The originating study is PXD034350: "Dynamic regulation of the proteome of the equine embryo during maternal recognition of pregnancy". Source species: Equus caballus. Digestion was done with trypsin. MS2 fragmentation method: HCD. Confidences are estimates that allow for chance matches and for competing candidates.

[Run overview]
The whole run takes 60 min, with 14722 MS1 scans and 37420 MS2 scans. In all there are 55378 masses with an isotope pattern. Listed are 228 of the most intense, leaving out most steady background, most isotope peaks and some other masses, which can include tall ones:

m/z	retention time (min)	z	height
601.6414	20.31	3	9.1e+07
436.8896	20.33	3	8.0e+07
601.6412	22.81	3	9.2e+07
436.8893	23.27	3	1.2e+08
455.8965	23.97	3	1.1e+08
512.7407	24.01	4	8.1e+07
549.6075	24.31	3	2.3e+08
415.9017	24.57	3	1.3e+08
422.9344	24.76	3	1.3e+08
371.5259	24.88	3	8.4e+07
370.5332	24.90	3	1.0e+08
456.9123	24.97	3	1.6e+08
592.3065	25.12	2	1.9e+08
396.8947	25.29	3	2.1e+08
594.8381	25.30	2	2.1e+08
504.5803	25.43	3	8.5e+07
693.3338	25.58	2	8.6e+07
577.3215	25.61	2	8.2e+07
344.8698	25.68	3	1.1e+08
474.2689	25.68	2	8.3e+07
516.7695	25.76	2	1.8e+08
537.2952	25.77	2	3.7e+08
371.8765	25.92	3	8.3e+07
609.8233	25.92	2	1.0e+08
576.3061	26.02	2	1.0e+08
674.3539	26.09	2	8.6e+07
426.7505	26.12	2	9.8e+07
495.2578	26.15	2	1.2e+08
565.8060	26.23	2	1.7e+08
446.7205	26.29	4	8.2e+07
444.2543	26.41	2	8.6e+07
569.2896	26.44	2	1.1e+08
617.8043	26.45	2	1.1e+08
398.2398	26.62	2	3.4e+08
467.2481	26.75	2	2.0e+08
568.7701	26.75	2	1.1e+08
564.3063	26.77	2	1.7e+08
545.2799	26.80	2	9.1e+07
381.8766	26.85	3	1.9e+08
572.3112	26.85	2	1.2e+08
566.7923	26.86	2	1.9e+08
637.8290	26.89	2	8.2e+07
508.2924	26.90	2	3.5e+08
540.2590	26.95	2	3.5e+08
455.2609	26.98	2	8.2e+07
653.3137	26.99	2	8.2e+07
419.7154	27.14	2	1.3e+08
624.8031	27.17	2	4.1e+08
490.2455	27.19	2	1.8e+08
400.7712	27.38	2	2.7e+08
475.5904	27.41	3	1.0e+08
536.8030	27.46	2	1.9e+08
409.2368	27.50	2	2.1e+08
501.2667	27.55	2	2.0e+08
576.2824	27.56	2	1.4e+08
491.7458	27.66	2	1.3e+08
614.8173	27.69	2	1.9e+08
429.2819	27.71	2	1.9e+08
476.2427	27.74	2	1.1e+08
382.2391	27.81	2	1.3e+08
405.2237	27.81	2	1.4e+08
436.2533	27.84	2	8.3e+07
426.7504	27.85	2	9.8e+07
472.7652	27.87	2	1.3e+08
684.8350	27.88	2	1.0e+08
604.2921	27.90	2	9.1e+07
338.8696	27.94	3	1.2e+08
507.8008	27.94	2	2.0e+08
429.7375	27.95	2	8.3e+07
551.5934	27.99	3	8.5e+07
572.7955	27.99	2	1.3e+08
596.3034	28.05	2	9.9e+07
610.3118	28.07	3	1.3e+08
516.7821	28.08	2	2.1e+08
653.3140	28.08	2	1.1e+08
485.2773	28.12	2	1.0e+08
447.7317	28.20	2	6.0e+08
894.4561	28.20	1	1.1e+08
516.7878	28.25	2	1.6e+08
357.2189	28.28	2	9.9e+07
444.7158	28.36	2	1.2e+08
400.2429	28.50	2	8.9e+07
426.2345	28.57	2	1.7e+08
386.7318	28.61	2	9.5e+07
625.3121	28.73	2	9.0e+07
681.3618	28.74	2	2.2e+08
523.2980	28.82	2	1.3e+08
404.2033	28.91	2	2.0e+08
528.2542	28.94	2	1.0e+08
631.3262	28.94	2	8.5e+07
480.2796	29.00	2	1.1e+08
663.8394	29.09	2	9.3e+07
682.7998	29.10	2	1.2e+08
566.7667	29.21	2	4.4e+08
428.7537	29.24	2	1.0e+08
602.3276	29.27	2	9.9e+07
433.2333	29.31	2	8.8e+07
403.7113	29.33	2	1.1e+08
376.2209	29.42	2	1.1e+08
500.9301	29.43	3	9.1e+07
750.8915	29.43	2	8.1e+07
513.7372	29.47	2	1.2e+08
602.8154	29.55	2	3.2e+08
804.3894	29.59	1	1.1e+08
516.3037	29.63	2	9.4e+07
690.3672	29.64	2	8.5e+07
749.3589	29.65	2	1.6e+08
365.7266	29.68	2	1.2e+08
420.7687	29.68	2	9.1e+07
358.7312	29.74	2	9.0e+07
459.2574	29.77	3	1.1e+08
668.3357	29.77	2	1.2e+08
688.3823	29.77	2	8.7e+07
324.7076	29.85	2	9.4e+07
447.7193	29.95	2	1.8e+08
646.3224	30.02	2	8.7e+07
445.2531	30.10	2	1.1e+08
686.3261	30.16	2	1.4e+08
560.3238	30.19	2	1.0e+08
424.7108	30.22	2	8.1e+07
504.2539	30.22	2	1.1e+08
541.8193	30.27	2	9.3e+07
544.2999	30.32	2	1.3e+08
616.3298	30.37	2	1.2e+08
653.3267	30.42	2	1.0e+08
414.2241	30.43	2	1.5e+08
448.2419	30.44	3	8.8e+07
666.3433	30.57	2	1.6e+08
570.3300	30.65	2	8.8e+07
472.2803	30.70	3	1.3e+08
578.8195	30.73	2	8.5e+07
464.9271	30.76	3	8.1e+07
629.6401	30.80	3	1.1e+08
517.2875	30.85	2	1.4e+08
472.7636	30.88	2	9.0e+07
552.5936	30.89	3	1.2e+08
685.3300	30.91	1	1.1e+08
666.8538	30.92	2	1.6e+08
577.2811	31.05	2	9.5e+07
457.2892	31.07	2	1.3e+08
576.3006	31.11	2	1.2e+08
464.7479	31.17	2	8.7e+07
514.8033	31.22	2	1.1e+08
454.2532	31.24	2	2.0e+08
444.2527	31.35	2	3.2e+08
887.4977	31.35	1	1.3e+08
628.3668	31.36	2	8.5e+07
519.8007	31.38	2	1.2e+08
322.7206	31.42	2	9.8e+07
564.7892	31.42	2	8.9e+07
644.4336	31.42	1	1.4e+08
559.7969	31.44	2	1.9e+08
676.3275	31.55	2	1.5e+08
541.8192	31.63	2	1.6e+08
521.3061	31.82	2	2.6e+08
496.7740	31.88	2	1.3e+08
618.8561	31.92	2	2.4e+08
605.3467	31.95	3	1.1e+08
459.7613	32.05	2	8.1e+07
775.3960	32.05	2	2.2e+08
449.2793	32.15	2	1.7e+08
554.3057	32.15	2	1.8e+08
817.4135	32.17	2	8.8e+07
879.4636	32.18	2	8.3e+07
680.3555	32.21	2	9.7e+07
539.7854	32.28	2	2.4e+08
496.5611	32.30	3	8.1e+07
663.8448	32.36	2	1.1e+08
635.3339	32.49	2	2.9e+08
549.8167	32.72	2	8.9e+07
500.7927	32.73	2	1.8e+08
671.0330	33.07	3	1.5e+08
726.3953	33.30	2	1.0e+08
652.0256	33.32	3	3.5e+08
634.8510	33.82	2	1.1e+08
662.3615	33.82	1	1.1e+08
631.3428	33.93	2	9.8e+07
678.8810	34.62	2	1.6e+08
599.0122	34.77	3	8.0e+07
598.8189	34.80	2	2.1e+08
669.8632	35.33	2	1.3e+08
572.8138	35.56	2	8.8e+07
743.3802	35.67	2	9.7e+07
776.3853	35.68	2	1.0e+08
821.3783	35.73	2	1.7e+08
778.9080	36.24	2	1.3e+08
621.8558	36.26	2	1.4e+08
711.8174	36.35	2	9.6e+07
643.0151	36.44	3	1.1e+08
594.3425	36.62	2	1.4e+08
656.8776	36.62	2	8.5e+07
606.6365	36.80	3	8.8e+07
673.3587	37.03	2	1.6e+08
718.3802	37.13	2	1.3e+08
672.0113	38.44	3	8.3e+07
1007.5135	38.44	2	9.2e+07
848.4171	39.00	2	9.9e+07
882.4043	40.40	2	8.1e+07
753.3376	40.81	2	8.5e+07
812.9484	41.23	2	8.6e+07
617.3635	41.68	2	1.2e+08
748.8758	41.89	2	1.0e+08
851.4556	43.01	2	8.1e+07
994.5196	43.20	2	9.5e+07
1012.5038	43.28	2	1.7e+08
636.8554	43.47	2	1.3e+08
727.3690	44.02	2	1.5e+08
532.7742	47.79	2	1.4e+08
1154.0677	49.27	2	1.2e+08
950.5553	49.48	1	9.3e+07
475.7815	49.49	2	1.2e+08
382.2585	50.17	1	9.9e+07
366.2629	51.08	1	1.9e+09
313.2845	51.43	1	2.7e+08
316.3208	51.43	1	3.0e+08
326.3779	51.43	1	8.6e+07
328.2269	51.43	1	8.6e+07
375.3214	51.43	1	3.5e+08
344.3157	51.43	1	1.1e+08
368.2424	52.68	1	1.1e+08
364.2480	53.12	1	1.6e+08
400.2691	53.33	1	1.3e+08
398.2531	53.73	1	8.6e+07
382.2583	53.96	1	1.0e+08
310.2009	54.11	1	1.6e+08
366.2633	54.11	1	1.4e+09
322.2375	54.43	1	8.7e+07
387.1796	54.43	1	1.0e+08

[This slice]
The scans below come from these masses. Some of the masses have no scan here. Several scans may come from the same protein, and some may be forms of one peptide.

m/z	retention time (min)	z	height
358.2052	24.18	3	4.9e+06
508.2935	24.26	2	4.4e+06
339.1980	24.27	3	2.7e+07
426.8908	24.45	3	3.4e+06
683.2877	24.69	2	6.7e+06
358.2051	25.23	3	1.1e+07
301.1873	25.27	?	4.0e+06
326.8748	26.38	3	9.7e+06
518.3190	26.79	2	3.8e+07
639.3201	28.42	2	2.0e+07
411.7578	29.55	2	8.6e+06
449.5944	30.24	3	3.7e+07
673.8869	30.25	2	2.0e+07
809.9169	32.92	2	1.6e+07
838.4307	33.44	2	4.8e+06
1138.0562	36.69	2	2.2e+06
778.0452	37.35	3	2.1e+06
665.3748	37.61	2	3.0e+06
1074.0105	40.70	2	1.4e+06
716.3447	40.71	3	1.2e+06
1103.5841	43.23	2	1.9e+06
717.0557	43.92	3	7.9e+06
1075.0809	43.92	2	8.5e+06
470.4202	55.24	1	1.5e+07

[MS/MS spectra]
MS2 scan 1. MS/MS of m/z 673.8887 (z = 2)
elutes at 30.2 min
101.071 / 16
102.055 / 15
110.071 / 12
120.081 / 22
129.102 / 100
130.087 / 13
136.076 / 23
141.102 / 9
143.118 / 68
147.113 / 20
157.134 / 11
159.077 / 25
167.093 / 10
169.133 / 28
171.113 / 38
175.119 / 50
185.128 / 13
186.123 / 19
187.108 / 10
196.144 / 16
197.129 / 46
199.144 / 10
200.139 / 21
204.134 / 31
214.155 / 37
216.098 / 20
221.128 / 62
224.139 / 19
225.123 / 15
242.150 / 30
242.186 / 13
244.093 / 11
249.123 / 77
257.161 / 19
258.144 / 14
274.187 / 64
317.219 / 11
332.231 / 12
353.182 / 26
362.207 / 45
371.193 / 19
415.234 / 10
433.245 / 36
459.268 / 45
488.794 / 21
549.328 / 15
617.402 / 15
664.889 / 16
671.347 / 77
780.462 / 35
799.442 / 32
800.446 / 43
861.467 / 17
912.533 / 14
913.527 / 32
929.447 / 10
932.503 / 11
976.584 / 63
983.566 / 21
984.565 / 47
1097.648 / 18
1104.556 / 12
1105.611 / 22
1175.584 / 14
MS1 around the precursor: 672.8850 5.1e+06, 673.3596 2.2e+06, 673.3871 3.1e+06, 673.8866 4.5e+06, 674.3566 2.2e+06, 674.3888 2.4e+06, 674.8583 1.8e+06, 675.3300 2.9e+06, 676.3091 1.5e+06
Fragment ions: 147.113 y1 +K, 332.231 y3 +GK, 617.402 y6 +TAL, 780.462 y7 +Y, 976.584 y9 +PV, 488.794 y9²⁺, 242.150 b2 +QL, 371.193 b3 +E, 129.102 y1-H2O, 130.087 y1-NH3, 224.139 b2-H2O, 225.123 b2-NH3, 353.182 b3-H2O, 101.071 a1, 214.155 a2, 664.889 precursor-H2O²⁺, 102.055 imm(E), 136.076 imm(Y)
Top candidate: QLEPVYTALGKK
Reliability: 95%
From: Protein disulfide-isomerase (PDIA4, F6WGL8)

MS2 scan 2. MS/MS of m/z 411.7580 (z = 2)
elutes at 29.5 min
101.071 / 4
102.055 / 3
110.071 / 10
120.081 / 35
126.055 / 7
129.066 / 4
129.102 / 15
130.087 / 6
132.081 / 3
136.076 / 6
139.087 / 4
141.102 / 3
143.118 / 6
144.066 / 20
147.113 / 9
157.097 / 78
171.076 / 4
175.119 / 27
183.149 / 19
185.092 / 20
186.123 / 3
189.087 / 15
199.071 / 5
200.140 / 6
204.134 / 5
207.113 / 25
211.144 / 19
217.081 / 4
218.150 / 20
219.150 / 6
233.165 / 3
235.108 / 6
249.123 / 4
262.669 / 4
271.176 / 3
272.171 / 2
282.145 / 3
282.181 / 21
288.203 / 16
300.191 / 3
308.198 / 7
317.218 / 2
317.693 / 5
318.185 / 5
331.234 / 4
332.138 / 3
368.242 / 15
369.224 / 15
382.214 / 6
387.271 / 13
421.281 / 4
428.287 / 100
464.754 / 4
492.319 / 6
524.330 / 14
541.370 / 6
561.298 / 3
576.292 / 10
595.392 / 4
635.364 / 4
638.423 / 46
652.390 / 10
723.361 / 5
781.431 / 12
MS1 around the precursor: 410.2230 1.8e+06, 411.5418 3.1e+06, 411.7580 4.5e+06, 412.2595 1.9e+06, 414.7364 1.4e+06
Fragment ions: 147.113 y1 +K, 218.150 y2 +A, 331.234 y3 +L, 428.287 y4 +P, 541.370 y5 +I, 638.423 y6 +P, 368.242 y7²⁺ +P, 185.092 b2 +SP, 282.145 b3 +P, 129.102 y1-H2O, 130.087 y1-NH3, 200.140 y2-H2O, 157.097 a2, 183.149 internal PI-CO, 211.144 internal PI, 282.181 internal PLA, 308.198 internal PPI, 421.281 internal PIPL, 492.319 internal PIPLA
Top candidate: SPPIPLAK
Reliability: 99%
From: Protein disulfide-isomerase (PDIA4, F6WGL8)

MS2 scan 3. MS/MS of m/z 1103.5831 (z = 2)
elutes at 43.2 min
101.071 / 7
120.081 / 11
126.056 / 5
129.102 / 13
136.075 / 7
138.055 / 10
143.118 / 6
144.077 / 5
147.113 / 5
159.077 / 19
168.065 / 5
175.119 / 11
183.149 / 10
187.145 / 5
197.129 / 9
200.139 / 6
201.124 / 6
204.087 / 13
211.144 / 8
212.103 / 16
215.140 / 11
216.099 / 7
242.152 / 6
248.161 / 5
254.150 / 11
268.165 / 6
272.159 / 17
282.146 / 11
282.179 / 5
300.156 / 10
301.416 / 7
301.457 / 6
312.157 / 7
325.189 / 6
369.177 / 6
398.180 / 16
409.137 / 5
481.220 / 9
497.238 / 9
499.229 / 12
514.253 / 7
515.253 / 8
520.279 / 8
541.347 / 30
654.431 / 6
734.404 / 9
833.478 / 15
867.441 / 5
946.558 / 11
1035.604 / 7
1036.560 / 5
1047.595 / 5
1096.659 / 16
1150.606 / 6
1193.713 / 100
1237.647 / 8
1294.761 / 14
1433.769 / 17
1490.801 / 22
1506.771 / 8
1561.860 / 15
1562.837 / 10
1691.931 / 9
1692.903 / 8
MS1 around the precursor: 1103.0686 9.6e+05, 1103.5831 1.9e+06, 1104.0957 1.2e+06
Fragment ions: 147.113 y1 +K, 248.161 y2 +T, 1096.659 y10, 1193.713 y11 +P, 1294.761 y12 +T, 1691.931 y15 +PNW, 300.156 b2 +(+57.02)-EI, 129.102 y1-H2O, 282.146 b2-H2O, 369.177 b3-H2O, 497.238 b4-H2O, 159.077 a1, 272.159 a2, 398.180 internal PNW, 499.229 internal PNWT, 520.279 internal PPPEV, 101.071 imm(Q)
Top candidate: (+57.02)-EISQPNWTPPPEVTLVLTK
Reliability: 20%
Other candidates: E(+57.02)ISQPNWTPPPEVTLVLTK (confidence 15%)
From: Protein disulfide-isomerase (PDIA4, F6WGL8), if the peptide is right

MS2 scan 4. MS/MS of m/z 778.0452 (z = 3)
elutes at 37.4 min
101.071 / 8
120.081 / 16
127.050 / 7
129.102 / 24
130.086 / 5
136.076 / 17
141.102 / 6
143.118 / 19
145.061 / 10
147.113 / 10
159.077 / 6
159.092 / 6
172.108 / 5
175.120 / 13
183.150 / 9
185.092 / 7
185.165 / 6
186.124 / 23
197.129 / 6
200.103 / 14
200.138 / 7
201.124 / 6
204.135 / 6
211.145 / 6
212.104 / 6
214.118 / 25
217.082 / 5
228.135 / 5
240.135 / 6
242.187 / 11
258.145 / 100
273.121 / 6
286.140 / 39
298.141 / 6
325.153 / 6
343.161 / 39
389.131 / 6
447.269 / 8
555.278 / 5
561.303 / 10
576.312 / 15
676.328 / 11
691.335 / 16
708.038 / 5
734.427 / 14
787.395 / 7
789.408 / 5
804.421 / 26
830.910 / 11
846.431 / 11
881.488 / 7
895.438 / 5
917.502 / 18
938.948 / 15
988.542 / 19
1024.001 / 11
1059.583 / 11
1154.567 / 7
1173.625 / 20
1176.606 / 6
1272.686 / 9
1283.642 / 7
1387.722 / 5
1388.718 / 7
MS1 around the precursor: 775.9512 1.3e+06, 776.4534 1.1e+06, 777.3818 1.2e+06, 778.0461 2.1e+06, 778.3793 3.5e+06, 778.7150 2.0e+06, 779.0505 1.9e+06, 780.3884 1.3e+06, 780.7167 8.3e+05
Fragment ions: 147.113 y1 +K, 447.269 y4 +SGR, 576.312 y5 +E, 691.335 y6 +D, 804.421 y7 +L, 917.502 y8 +I, 988.542 y9 +A, 1059.583 y10 +A, 1173.625 y11 +N, 1272.686 y12 +V, 1387.722 y13 +D, 787.395 y15²⁺ +GE, 830.910 y16²⁺ +S, 895.438 y17²⁺ +E, 938.948 y18²⁺ +S, 1024.001 y20²⁺ +GL, 286.140 b2 +(+57.02)-DL, 343.161 b3 +G, 129.102 y1-H2O, 130.086 y1-NH3, 172.108 y3-NH3²⁺, 325.153 b3-H2O, 145.061 a1, 258.145 a2, 186.124 internal VN-CO, 201.124 internal LS, 214.118 internal VN, 217.082 internal SE, 389.131 internal SGED, 1388.718 y13 13C
Top candidate: (+57.02)-DLGLSESGEDVNAAILDESGRK
Reliability: 50%
Other candidates: D(+57.02)LGLSESGEDVNAAILDESGRK (confidence 20%)
From: Protein disulfide-isomerase (PDIA4, F6WGL8), if the peptide is right

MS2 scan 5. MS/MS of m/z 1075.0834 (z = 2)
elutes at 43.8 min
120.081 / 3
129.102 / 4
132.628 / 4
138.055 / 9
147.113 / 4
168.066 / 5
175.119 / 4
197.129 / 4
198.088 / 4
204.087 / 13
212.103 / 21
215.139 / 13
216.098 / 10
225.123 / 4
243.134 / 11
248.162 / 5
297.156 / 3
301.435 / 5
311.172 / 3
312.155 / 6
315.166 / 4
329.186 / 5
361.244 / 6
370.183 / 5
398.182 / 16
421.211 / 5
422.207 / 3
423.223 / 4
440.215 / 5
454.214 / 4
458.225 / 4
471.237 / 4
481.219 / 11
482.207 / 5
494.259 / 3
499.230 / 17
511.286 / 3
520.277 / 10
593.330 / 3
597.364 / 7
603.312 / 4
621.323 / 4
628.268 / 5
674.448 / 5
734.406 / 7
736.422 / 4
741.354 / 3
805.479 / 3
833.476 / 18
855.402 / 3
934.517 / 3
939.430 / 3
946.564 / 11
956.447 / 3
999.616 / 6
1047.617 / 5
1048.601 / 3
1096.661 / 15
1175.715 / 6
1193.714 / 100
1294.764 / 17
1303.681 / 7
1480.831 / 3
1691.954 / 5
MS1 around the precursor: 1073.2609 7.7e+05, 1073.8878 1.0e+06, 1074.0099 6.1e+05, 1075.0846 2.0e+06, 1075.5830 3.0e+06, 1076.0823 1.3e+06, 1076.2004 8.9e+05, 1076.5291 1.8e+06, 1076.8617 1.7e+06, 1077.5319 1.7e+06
Fragment ions: 147.113 y1 +K, 248.162 y2 +T, 361.244 y3 +L, 674.448 y6 +TLV, 999.616 y9 +PEV, 1096.661 y10 +P, 1193.714 y11 +P, 597.364 y11²⁺, 1294.764 y12 +T, 1480.831 y13 +W, 1691.954 y15 +PN, 243.134 b2 +EI, 458.225 b4 +SQ, 855.402 b7 +PNW, 956.447 b8 +T, 129.102 y1-H2O, 1175.715 y11-H2O, 225.123 b2-H2O, 312.155 b3-H2O, 440.215 b4-H2O, 939.430 b8-NH3, 215.139 a2, 198.088 internal SQ-H2O, 212.103 internal PN, 216.098 internal SQ, 398.182 internal PNW, 421.211 internal PPPE, 423.223 internal PPEV, 499.230 internal PNWT, 520.277 internal PPPEV, 621.323 internal PPPEVT
Top candidate: EISQPNWTPPPEVTLVLTK
Reliability: 99%
From: Protein disulfide-isomerase (PDIA4, F6WGL8)

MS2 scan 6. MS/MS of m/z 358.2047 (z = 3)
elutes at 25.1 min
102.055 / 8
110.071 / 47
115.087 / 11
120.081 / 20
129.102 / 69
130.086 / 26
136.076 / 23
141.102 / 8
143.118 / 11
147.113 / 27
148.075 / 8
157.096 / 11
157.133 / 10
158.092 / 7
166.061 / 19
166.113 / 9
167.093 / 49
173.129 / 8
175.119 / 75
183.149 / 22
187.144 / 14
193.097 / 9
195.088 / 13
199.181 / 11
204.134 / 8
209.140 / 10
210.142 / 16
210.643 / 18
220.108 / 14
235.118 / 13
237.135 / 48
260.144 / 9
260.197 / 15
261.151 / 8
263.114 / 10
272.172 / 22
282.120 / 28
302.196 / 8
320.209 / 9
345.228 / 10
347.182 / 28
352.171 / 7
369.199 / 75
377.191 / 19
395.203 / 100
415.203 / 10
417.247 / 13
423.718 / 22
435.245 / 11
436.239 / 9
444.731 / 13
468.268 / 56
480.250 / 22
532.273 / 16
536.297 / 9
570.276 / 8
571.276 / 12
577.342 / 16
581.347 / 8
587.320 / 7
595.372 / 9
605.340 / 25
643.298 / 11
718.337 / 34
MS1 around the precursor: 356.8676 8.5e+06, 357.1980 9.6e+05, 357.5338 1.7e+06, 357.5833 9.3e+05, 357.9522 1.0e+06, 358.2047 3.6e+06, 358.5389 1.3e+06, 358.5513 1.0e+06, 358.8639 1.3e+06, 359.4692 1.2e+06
Fragment ions: 175.119 y1 +R, 369.199 y3 +GH, 468.268 y4 +V, 581.347 y5 +L, 282.120 b2 +H(+57.02)S, 395.203 b3 +L, 605.340 b5 +PL, 158.092 y1-NH3, 352.171 y3-NH3, 377.191 b3-H2O, 167.093 a1, 577.342 a5, 110.071 imm(H)
Top candidate: H(+57.02)SLPLVGHR
Reliability: 75%
Other candidates: (+57.02)-HSLPLVGHR (confidence 10%)
From: Protein disulfide-isomerase (PDIA4, F6WGL8)

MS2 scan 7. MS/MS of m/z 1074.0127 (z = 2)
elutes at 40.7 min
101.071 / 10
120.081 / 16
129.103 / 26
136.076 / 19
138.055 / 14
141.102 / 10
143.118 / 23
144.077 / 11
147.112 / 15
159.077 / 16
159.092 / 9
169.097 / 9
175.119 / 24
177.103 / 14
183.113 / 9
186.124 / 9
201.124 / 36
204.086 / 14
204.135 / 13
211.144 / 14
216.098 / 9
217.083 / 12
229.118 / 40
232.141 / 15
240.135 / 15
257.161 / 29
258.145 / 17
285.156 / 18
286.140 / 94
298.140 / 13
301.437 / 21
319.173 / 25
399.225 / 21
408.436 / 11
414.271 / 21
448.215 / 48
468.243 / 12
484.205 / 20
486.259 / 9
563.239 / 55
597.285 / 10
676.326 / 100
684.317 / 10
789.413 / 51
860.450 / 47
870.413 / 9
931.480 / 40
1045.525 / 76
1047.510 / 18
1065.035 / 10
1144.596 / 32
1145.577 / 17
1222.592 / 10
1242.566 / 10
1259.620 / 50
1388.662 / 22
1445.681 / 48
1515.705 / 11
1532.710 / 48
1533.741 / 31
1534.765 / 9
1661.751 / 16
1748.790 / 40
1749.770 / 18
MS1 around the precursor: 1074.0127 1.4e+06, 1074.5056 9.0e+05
Fragment ions: 175.119 y1 +R, 232.141 y2 +G, 319.173 y3 +S, 448.215 y4 +E, 563.239 y5 +D, 676.326 y6 +L, 789.413 y7 +I, 860.450 y8 +A, 931.480 y9 +A, 1045.525 y10 +N, 1144.596 y11 +V, 1259.620 y12 +D, 1388.662 y13 +E, 1445.681 y14 +G, 1532.710 y15 +S, 1661.751 y16 +E, 1748.790 y17 +S, 229.118 b2 +DL, 286.140 b3 +G, 399.225 b4 +L, 486.259 b5 +S, 1515.705 y15-NH3, 468.243 b5-H2O, 597.285 b6-H2O, 684.317 b7-H2O, 201.124 a2, 258.145 a3, 217.083 internal SE, 285.156 internal VNA
Top candidate: DLGLSESGEDVNAAILDESGR
Reliability: 99%
From: Protein disulfide-isomerase (PDIA4, F6WGL8)

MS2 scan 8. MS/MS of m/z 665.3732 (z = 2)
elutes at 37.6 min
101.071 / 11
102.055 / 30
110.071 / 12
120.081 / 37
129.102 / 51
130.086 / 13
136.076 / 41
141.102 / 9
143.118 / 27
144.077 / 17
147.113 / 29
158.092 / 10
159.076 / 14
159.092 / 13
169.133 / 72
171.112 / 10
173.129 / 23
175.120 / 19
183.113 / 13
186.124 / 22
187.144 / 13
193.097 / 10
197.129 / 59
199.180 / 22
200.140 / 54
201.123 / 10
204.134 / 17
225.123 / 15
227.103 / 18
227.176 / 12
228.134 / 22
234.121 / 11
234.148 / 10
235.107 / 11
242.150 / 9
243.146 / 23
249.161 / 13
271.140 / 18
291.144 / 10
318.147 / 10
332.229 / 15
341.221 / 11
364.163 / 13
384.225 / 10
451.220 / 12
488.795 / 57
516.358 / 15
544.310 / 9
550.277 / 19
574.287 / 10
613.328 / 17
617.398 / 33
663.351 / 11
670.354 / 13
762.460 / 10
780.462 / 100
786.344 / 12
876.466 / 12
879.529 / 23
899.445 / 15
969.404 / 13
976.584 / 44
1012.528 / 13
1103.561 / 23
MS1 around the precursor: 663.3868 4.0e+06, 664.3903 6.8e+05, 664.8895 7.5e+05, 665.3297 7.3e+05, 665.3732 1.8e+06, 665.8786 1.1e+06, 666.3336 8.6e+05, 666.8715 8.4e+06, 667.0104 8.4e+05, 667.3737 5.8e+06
Compared with scan 1, the neutral mass is about 17.03 Da lighter. Recurring here: that scan's y1, y3, y6, y7, y9 and y9²⁺. Shifted by that mass: scan 1's b2 to 225.123.
Fragment ions: 147.113 y1 +K, 332.229 y3 +GK, 617.398 y6 +TAL, 780.462 y7 +Y, 879.529 y8 +V, 976.584 y9 +P, 488.795 y9²⁺, 225.123 b2 +(-17.03)-QL, 451.220 b4 +EP, 129.102 y1-H2O, 130.086 y1-NH3, 544.310 y10-H2O²⁺, 197.129 a2, 242.150 internal ALG, 101.071 imm(Q), 102.055 imm(E), 136.076 imm(Y)
Top candidate: (-17.03)-QLEPVYTALGKK
Reliability: 95%
From: Protein disulfide-isomerase (PDIA4, F6WGL8)

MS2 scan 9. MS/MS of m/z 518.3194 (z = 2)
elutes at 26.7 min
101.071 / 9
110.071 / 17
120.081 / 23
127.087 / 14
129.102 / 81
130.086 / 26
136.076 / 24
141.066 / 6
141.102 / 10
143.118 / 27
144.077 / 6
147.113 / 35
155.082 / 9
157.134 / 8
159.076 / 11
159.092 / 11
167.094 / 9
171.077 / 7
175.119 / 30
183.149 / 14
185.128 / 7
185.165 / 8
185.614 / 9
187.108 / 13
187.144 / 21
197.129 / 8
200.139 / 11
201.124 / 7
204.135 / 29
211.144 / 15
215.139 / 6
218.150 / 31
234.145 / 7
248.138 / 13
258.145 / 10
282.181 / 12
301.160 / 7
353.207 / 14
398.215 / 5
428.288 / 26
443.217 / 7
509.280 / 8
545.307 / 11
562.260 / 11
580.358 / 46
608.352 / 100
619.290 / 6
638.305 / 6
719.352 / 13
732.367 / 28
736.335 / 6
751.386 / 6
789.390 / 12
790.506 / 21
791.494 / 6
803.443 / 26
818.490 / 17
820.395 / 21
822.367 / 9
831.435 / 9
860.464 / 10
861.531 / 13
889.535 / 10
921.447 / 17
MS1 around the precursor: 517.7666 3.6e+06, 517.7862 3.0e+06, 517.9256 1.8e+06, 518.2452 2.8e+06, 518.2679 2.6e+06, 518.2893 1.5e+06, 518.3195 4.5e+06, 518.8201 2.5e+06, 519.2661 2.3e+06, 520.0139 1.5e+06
Relative to scan 2, this peptide measures about 213.12 Da heavier. The peaks in common include that scan's y1, y2 and y4. Moved by the same mass: scan 2's b2 to 398.215 (b3 here).
Fragment ions: 147.113 y1 +K, 218.150 y2 +A, 428.288 y4 +PL, 301.160 b2 +(+57.02)-RS, 398.215 b3 +P, 248.138 b4²⁺ +P, 608.352 b5 +I, 353.207 b6²⁺ +P, 818.490 b7 +L, 889.535 b8 +A, 129.102 y1-H2O, 130.086 y1-NH3, 200.139 y2-H2O, 201.124 y2-NH3, 580.358 a5, 861.531 a8, 282.181 internal PLA
Top candidate: (+57.02)-RSPPIPLAK
Reliability: 65%
From: Protein disulfide-isomerase (PDIA4, F6WGL8), if the peptide is right

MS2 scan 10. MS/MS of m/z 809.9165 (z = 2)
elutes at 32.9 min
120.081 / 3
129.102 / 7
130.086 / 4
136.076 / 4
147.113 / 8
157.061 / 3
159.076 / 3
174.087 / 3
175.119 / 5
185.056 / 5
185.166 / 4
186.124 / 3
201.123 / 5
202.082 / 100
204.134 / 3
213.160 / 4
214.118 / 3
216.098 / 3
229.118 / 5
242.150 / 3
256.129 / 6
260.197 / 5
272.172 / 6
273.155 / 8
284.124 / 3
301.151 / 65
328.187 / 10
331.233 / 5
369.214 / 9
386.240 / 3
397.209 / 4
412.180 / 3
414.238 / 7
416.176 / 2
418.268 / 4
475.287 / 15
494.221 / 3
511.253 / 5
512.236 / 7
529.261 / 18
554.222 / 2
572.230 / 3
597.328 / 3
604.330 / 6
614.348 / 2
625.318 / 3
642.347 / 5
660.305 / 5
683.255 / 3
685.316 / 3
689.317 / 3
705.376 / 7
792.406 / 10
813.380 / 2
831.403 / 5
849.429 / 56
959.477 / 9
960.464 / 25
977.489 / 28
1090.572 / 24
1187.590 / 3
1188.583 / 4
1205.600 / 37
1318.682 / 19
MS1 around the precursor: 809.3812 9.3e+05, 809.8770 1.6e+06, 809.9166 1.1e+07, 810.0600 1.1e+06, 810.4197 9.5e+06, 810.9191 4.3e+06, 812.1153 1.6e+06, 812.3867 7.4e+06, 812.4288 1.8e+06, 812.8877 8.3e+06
Fragment ions: 147.113 y1 +K, 260.197 y2 +I, 331.233 y3 +A, 418.268 y4 +S, 475.287 y5 +G, 604.330 y6 +E, 705.376 y7 +T, 792.406 y8 +S, 849.429 y9 +G, 977.489 y10 +Q, 1090.572 y11 +I, 1205.600 y12 +D, 1318.682 y13 +L, 202.082 b2 +SN, 301.151 b3 +V, 414.238 b4 +L, 529.261 b5 +D, 642.347 b6 +I, 129.102 y1-H2O, 130.086 y1-NH3, 959.477 y10-H2O, 960.464 y10-NH3, 1187.590 y12-H2O, 1188.583 y12-NH3, 185.056 b2-NH3, 284.124 b3-NH3, 397.209 b4-NH3, 511.253 b5-H2O, 512.236 b5-NH3, 625.318 b6-NH3, 174.087 a2, 273.155 a3, 386.240 a4, 614.348 a6, 159.076 internal SA, 185.166 internal VL-CO, 186.124 internal NV-CO, 201.123 internal LD-CO, 213.160 internal VL, 214.118 internal NV, 216.098 internal GSA, 229.118 internal LD, 242.150 internal IQ, 328.187 internal VLD
Top candidate: SNVLDIQGSTEGSAIK
Reliability: 99%
From: Protein disulfide-isomerase (PDIA4, F6WGL8)

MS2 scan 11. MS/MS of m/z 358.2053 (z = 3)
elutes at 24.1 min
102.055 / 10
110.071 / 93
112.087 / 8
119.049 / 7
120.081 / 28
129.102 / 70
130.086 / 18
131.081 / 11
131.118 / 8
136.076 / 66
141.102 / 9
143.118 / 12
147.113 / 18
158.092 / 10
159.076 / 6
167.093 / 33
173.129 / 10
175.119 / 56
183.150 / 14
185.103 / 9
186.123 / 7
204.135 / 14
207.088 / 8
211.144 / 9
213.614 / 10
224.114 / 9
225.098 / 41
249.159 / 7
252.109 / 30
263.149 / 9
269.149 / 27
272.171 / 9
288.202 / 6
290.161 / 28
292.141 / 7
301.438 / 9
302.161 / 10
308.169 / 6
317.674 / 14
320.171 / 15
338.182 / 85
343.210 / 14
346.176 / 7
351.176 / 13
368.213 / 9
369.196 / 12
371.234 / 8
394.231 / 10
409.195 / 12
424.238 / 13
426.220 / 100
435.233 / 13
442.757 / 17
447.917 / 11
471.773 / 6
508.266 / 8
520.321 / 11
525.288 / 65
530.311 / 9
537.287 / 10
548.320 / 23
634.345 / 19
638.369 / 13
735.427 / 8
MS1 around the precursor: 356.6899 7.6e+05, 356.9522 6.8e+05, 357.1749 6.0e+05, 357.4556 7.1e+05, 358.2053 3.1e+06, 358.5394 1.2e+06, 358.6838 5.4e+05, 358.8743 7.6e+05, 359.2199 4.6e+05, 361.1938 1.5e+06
Fragment ions: 175.119 y1 +R, 369.196 y2 +H(+57.02), 185.103 y2²⁺, 426.220 y3 +G, 213.614 y3²⁺, 525.288 y4 +V, 263.149 y4²⁺, 638.369 y5 +L, 735.427 y6 +P, 368.213 y6²⁺, 225.098 b2 +HS, 338.182 b3 +L, 435.233 b4 +P, 548.320 b5 +L, 158.092 y1-NH3, 409.195 y3-NH3, 508.266 y4-NH3, 207.088 b2-H2O, 320.171 b3-H2O, 530.311 b5-H2O, 520.321 a5, 183.150 internal LP-CO, 211.144 internal LP, 224.114 internal GH(+57.02)-CO, 252.109 internal GH(+57.02), 351.176 internal VGH(+57.02), 110.071 imm(H), 112.087 imm(R-NH3)
Top candidate: HSLPLVGH(+57.02)R
Reliability: 90%
From: Protein disulfide-isomerase (PDIA4, F6WGL8)

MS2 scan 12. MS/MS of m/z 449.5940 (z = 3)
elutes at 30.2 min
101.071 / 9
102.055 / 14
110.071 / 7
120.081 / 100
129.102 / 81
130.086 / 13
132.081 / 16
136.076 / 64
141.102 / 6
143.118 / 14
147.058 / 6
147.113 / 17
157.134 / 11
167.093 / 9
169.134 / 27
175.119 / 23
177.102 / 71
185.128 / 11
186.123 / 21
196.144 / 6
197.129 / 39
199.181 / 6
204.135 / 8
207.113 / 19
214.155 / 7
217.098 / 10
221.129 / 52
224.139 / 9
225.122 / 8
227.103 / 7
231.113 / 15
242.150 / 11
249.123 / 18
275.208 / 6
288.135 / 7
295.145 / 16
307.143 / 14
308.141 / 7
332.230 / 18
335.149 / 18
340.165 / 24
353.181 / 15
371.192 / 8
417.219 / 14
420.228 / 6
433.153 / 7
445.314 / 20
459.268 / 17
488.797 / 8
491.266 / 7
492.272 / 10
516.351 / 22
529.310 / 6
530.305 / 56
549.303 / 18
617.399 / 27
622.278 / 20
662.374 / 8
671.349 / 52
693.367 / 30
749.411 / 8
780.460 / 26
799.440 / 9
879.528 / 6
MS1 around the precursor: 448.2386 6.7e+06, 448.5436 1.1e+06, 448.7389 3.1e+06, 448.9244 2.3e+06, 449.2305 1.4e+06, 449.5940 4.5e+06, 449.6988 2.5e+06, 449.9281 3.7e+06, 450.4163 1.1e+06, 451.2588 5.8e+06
The same neutral mass as scan 1, in a different charge state and at about the same time. Recurring here: scan 1's b2, b3, y1, y3, y6, y7 and y9²⁺.
Fragment ions: 147.113 y1 +K, 275.208 y2 +K, 332.230 y3 +G, 445.314 y4 +L, 516.351 y5 +A, 617.399 y6 +T, 780.460 y7 +Y, 879.528 y8 +V, 488.797 y9²⁺ +P, 242.150 b2 +QL, 371.192 b3 +E, 129.102 y1-H2O, 130.086 y1-NH3, 224.139 b2-H2O, 225.122 b2-NH3, 353.181 b3-H2O, 549.303 b5-H2O, 101.071 a1, 214.155 a2, 102.055 imm(E), 136.076 imm(Y)
Top candidate: QLEPVYTALGKK
Reliability: 99%
From: Protein disulfide-isomerase (PDIA4, F6WGL8)

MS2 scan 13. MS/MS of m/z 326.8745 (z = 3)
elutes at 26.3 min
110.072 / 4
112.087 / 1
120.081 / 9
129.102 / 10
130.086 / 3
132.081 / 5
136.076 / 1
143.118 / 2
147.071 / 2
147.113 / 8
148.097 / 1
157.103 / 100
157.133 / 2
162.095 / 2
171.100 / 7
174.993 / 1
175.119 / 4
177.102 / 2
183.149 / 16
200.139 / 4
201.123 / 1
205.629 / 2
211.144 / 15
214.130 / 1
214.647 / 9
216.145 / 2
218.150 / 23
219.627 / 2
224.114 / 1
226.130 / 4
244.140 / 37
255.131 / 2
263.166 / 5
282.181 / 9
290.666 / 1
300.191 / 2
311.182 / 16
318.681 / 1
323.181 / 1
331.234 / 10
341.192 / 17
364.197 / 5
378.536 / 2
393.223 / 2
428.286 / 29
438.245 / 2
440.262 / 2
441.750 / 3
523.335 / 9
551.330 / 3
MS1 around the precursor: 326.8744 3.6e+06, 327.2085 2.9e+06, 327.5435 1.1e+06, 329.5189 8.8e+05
Compared with scan 2, the neutral mass is about 156.10 Da heavier. The peaks in common include that scan's y1, y2, y3 and y4. Moved by the same mass: scan 2's b2 to 341.192 (b3 here), b3 to 438.245 (b4 here).
Fragment ions: 147.113 y1 +K, 218.150 y2 +A, 331.234 y3 +L, 428.286 y4 +P, 214.647 y4²⁺, 244.140 b2 +RS, 341.192 b3 +P, 171.100 b3²⁺, 438.245 b4 +P, 219.627 b4²⁺, 551.330 b5 +I, 129.102 y1-H2O, 130.086 y1-NH3, 200.139 y2-H2O, 201.123 y2-NH3, 226.130 b2-H2O, 323.181 b3-H2O, 162.095 b3-H2O²⁺, 216.145 a2, 523.335 a5, 282.181 internal PLA, 112.087 imm(R-NH3)
Top candidate: RSPPIPLAK
Reliability: 99%
From: Protein disulfide-isomerase (PDIA4, F6WGL8)

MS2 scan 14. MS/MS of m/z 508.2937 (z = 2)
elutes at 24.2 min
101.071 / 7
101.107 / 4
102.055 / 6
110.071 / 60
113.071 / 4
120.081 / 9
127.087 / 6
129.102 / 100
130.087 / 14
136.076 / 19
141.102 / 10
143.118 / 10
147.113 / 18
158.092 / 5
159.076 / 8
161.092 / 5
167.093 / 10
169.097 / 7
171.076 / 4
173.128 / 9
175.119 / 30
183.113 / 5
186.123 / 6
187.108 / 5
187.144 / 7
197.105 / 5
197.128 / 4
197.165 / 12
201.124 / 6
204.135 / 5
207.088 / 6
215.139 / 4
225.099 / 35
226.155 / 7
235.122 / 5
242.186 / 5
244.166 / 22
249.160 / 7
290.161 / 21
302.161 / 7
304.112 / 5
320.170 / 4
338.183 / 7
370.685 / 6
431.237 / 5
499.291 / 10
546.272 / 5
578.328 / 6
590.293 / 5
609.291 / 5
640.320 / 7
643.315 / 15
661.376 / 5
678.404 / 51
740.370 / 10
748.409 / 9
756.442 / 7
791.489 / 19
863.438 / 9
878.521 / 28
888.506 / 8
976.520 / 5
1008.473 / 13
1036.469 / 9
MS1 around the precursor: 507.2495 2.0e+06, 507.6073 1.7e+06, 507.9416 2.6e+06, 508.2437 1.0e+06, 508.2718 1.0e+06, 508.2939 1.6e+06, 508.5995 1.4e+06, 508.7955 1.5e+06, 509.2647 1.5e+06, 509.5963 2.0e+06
Relative to scan 11, this peptide measures about 57.02 Da lighter. Recurring here: that scan's b2, b3 and y1. Shifted by that mass: that scan's y6 to 678.404.
Fragment ions: 175.119 y1 +R, 678.404 y6, 791.489 y7 +L, 878.521 y8 +S, 225.099 b2 +HS, 338.183 b3 +L, 158.092 y1-NH3, 661.376 y6-NH3, 207.088 b2-H2O, 320.170 b3-H2O, 197.105 a2, 499.291 precursor-H2O²⁺, 110.071 imm(H)
Top candidate: HSLPLVGHR
Reliability: 98%
From: Protein disulfide-isomerase (PDIA4, F6WGL8)

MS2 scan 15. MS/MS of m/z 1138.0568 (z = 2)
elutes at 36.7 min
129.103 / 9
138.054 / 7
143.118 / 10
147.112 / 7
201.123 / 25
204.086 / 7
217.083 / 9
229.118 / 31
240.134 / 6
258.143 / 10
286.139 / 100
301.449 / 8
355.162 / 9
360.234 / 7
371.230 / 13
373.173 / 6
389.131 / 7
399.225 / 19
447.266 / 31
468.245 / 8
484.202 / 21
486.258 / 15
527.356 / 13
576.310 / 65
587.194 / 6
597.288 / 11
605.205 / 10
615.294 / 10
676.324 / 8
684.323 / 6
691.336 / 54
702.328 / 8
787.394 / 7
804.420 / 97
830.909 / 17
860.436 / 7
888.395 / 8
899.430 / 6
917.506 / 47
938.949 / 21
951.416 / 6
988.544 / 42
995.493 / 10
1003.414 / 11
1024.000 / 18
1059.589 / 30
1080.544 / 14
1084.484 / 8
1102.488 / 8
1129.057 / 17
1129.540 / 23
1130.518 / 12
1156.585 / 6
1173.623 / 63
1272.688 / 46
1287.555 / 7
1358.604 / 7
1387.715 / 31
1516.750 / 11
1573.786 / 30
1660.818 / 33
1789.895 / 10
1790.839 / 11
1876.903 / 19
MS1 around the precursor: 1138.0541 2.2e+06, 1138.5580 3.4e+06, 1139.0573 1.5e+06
Relative to scan 7, the neutral mass is about 128.09 Da heavier. Shared peaks include that scan's b2, b3, b4 and b5. Moved by the same mass: that scan's y2 to 360.234 (y3 here), y3 to 447.266 (y4 here), y4 to 576.310 (y5 here), y5 to 691.336 (y6 here), y6 to 804.420 (y7 here).
Fragment ions: 147.112 y1 +K, 360.234 y3 +GR, 447.266 y4 +S, 576.310 y5 +E, 691.336 y6 +D, 804.420 y7 +L, 917.506 y8 +I, 988.544 y9 +A, 1059.589 y10 +A, 1173.623 y11 +N, 1272.688 y12 +V, 1387.715 y13 +D, 1516.750 y14 +E, 1573.786 y15 +G, 787.394 y15²⁺, 1660.818 y16 +S, 830.909 y16²⁺, 1876.903 y18 +SE, 938.949 y18²⁺, 995.493 y19²⁺ +L, 1024.000 y20²⁺ +G, 1080.544 y21²⁺ +L, 229.118 b2 +DL, 286.139 b3 +G, 399.225 b4 +L, 486.258 b5 +S, 615.294 b6 +E, 702.328 b7 +S, 888.395 b9 +GE, 1003.414 b10 +D, 1102.488 b11 +V, 1287.555 b13 +NA, 1358.604 b14 +A, 129.103 y1-H2O, 1156.585 y11-NH3, 468.245 b5-H2O, 597.288 b6-H2O, 684.323 b7-H2O, 1084.484 b11-H2O, 201.123 a2, 258.143 a3, 371.230 a4, 1129.057 precursor-H2O²⁺, 1129.540 precursor-NH3²⁺, 217.083 internal SE, 389.131 internal SGED
Top candidate: DLGLSESGEDVNAAILDESGRK
Reliability: 99%
From: Protein disulfide-isomerase (PDIA4, F6WGL8)

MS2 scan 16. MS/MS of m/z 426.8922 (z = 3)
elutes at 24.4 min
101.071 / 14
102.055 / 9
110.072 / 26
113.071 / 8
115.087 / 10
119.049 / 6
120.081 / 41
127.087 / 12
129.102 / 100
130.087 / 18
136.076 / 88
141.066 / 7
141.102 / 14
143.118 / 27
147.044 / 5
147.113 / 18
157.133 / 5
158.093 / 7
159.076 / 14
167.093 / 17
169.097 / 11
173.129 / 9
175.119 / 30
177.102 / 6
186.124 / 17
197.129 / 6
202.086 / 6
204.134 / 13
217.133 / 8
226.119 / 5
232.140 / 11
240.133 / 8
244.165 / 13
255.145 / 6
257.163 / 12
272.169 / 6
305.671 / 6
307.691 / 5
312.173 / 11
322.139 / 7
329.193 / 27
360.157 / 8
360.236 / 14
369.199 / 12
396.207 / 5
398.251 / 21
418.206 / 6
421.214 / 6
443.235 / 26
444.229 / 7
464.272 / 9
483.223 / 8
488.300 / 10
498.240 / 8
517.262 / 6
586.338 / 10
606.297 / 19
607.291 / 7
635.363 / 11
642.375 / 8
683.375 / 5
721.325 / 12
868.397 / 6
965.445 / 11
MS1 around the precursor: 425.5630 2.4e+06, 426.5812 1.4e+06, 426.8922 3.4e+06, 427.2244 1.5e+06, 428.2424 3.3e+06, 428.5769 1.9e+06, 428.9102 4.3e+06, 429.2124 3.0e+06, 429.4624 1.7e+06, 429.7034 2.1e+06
Fragment ions: 175.119 y1 +R, 272.169 y2 +P, 329.193 y3 +G, 443.235 y4 +N, 606.297 y5 +Y, 721.325 y6 +D, 868.397 y7 +F, 965.445 y8 +P, 483.223 y8²⁺, 186.124 b2 +KG, 158.093 y1-NH3, 255.145 y2-NH3, 169.097 b2-NH3, 421.214 precursor-NH3³⁺, 360.157 internal PFD, 120.081 imm(F), 136.076 imm(Y)
Top candidate: KGKPFDYNGPR
Reliability: 99%
From: Protein disulfide-isomerase (PDIA4, F6WGL8)

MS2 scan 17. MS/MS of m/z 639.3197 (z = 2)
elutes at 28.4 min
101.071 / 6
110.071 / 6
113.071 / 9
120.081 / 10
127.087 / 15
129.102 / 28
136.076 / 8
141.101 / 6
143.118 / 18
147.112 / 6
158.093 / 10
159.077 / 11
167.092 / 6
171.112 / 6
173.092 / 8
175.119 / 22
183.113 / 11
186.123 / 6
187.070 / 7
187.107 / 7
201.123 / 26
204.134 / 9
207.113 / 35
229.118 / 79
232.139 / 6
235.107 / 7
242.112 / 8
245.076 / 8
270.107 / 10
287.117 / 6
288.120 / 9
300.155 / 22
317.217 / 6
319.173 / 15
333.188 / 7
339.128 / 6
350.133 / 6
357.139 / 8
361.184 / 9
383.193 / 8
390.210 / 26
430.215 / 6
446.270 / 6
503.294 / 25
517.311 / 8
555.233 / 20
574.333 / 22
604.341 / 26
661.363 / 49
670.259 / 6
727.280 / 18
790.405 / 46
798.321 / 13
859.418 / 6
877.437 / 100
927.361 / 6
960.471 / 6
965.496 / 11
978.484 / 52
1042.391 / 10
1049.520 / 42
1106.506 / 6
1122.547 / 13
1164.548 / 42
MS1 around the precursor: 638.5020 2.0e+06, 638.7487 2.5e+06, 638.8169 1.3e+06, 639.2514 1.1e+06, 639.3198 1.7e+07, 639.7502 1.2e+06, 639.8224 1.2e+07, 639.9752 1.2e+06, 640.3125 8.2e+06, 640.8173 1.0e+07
Fragment ions: no ion series assigned
Top candidate: none found

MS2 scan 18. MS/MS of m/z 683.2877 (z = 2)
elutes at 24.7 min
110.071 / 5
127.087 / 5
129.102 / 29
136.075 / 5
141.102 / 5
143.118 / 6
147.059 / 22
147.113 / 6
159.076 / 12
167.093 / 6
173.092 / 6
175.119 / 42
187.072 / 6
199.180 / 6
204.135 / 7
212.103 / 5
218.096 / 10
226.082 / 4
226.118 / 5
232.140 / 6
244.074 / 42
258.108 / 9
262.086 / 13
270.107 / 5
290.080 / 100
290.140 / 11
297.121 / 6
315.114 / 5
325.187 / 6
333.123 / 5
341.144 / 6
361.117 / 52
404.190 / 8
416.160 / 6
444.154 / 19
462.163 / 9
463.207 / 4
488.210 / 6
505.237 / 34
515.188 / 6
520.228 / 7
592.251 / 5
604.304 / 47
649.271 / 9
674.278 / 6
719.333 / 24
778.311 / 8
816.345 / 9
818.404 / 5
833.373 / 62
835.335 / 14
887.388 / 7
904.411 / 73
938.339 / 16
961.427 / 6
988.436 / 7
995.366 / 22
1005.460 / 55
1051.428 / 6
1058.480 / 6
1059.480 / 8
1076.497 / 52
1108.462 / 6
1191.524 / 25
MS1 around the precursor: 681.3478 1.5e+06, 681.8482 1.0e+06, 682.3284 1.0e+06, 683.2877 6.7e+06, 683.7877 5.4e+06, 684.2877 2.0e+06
Fragment ions: 175.119 y1 +R, 404.190 y3 +ND, 505.237 y4 +T, 604.304 y5 +V, 719.333 y6 +D, 833.373 y7 +N, 904.411 y8 +A, 1005.460 y9 +T, 1076.497 y10 +A, 1191.524 y11 +D, 290.080 b2 +(+43.01)-MD, 361.117 b3 +A, 462.163 b4 +T, 488.210 y4-NH3, 816.345 y7-NH3, 887.388 y8-NH3, 988.436 y9-NH3, 1058.480 y10-H2O, 1059.480 y10-NH3, 444.154 b4-H2O, 515.188 b5-H2O, 147.059 a1, 262.086 a2, 333.123 a3, 674.278 precursor-H2O²⁺, 159.076 internal DA-CO, 173.092 internal AT, 187.072 internal DA
Top candidate: (+43.01)-MDATANDVTNDR
Reliability: 90%
From: Protein disulfide-isomerase (PDIA4, F6WGL8)

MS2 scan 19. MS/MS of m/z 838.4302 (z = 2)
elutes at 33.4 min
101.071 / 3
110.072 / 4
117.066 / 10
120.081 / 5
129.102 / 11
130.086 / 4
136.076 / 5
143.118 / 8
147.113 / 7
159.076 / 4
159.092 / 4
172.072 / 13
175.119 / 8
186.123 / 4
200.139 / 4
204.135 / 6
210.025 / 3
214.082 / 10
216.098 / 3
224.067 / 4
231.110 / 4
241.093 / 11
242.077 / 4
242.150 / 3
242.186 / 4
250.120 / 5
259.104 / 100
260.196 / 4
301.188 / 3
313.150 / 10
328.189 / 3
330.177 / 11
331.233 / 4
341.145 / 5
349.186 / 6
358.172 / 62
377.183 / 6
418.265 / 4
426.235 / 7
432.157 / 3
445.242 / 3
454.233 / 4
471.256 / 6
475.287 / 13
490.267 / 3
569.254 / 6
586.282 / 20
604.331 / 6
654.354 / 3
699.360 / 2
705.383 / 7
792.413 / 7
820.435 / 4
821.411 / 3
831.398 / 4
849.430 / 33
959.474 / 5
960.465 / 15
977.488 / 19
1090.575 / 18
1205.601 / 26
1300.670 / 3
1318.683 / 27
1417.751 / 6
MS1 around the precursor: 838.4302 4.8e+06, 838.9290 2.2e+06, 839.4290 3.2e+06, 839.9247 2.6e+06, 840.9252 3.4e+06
Against scan 10, this peptide measures about 57.03 Da heavier. The peaks in common include scan 10's y6, y7, y8, y9, y10, y11, y12 and y13. Moved by the same mass: scan 10's b2 to 259.104, b3 to 358.172, b4 to 471.256, b5 to 586.282, b6 to 699.360.
Fragment ions: 147.113 y1 +K, 260.196 y2 +I, 331.233 y3 +A, 418.265 y4 +S, 475.287 y5 +G, 604.331 y6 +E, 705.383 y7 +T, 792.413 y8 +S, 849.430 y9 +G, 977.488 y10 +Q, 1090.575 y11 +I, 1205.601 y12 +D, 1318.683 y13 +L, 1417.751 y14 +V, 259.104 b2 +(+57.02)-SN, 358.172 b3 +V, 471.256 b4 +L, 586.282 b5 +D, 699.360 b6 +I, 129.102 y1-H2O, 130.086 y1-NH3, 242.186 y2-H2O, 959.474 y10-H2O, 960.465 y10-NH3, 1300.670 y13-H2O, 241.093 b2-H2O, 242.077 b2-NH3, 341.145 b3-NH3, 454.233 b4-NH3, 569.254 b5-NH3, 117.066 a1, 231.110 a2, 330.177 a3, 159.076 internal SA, 216.098 internal GSA, 242.150 internal IQ, 328.189 internal VLD, 101.071 imm(Q)
Top candidate: (+57.02)-SNVLDIQGSTEGSAIK
Reliability: 65%
From: Protein disulfide-isomerase (PDIA4, F6WGL8), if the peptide is right

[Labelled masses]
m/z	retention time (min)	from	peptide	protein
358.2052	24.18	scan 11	HSLPLVGH(+57.02)R	PDIA4
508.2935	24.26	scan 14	HSLPLVGHR	PDIA4
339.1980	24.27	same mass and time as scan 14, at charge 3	HSLPLVGHR	PDIA4
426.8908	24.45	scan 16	KGKPFDYNGPR	PDIA4
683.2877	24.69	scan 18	(+43.01)-MDATANDVTNDR	PDIA4
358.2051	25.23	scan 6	H(+57.02)SLPLVGHR (site uncertain)	PDIA4
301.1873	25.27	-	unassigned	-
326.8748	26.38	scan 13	RSPPIPLAK	PDIA4
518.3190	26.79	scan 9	(+57.02)-RSPPIPLAK (uncertain)	PDIA4, if the peptide is right
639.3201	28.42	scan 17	unassigned	-
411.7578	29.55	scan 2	SPPIPLAK	PDIA4
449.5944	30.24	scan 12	QLEPVYTALGKK	PDIA4
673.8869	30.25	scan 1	QLEPVYTALGKK	PDIA4
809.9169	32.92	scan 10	SNVLDIQGSTEGSAIK	PDIA4
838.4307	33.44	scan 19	(+57.02)-SNVLDIQGSTEGSAIK (uncertain)	PDIA4, if the peptide is right
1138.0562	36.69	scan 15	DLGLSESGEDVNAAILDESGRK	PDIA4
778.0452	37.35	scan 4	(+57.02)-DLGLSESGEDVNAAILDESGRK (uncertain)	PDIA4, if the peptide is right
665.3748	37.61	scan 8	(-17.03)-QLEPVYTALGKK	PDIA4
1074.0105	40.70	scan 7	DLGLSESGEDVNAAILDESGR	PDIA4
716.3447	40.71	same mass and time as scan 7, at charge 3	DLGLSESGEDVNAAILDESGR	PDIA4
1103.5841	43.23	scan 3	(+57.02)-EISQPNWTPPPEVTLVLTK (only a guess)	PDIA4, if the peptide is right
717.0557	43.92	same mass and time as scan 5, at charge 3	EISQPNWTPPPEVTLVLTK	PDIA4
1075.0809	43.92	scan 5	EISQPNWTPPPEVTLVLTK	PDIA4
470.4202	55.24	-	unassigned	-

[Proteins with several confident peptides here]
- Scans 1, 2, 5, 6, 7, 8, 10, 11, 12, 13, 14, 15, 16 and 18: 10 peptides of Protein disulfide-isomerase (PDIA4, F6WGL8). These scans cover residues 769-787, 829-837, 863-873, 974-989, 995-1003, 1067-1088, 1163-1174 and 1186-1197 of its 1248 residues. Scans 3, 4, 9 and 19 may belong here too.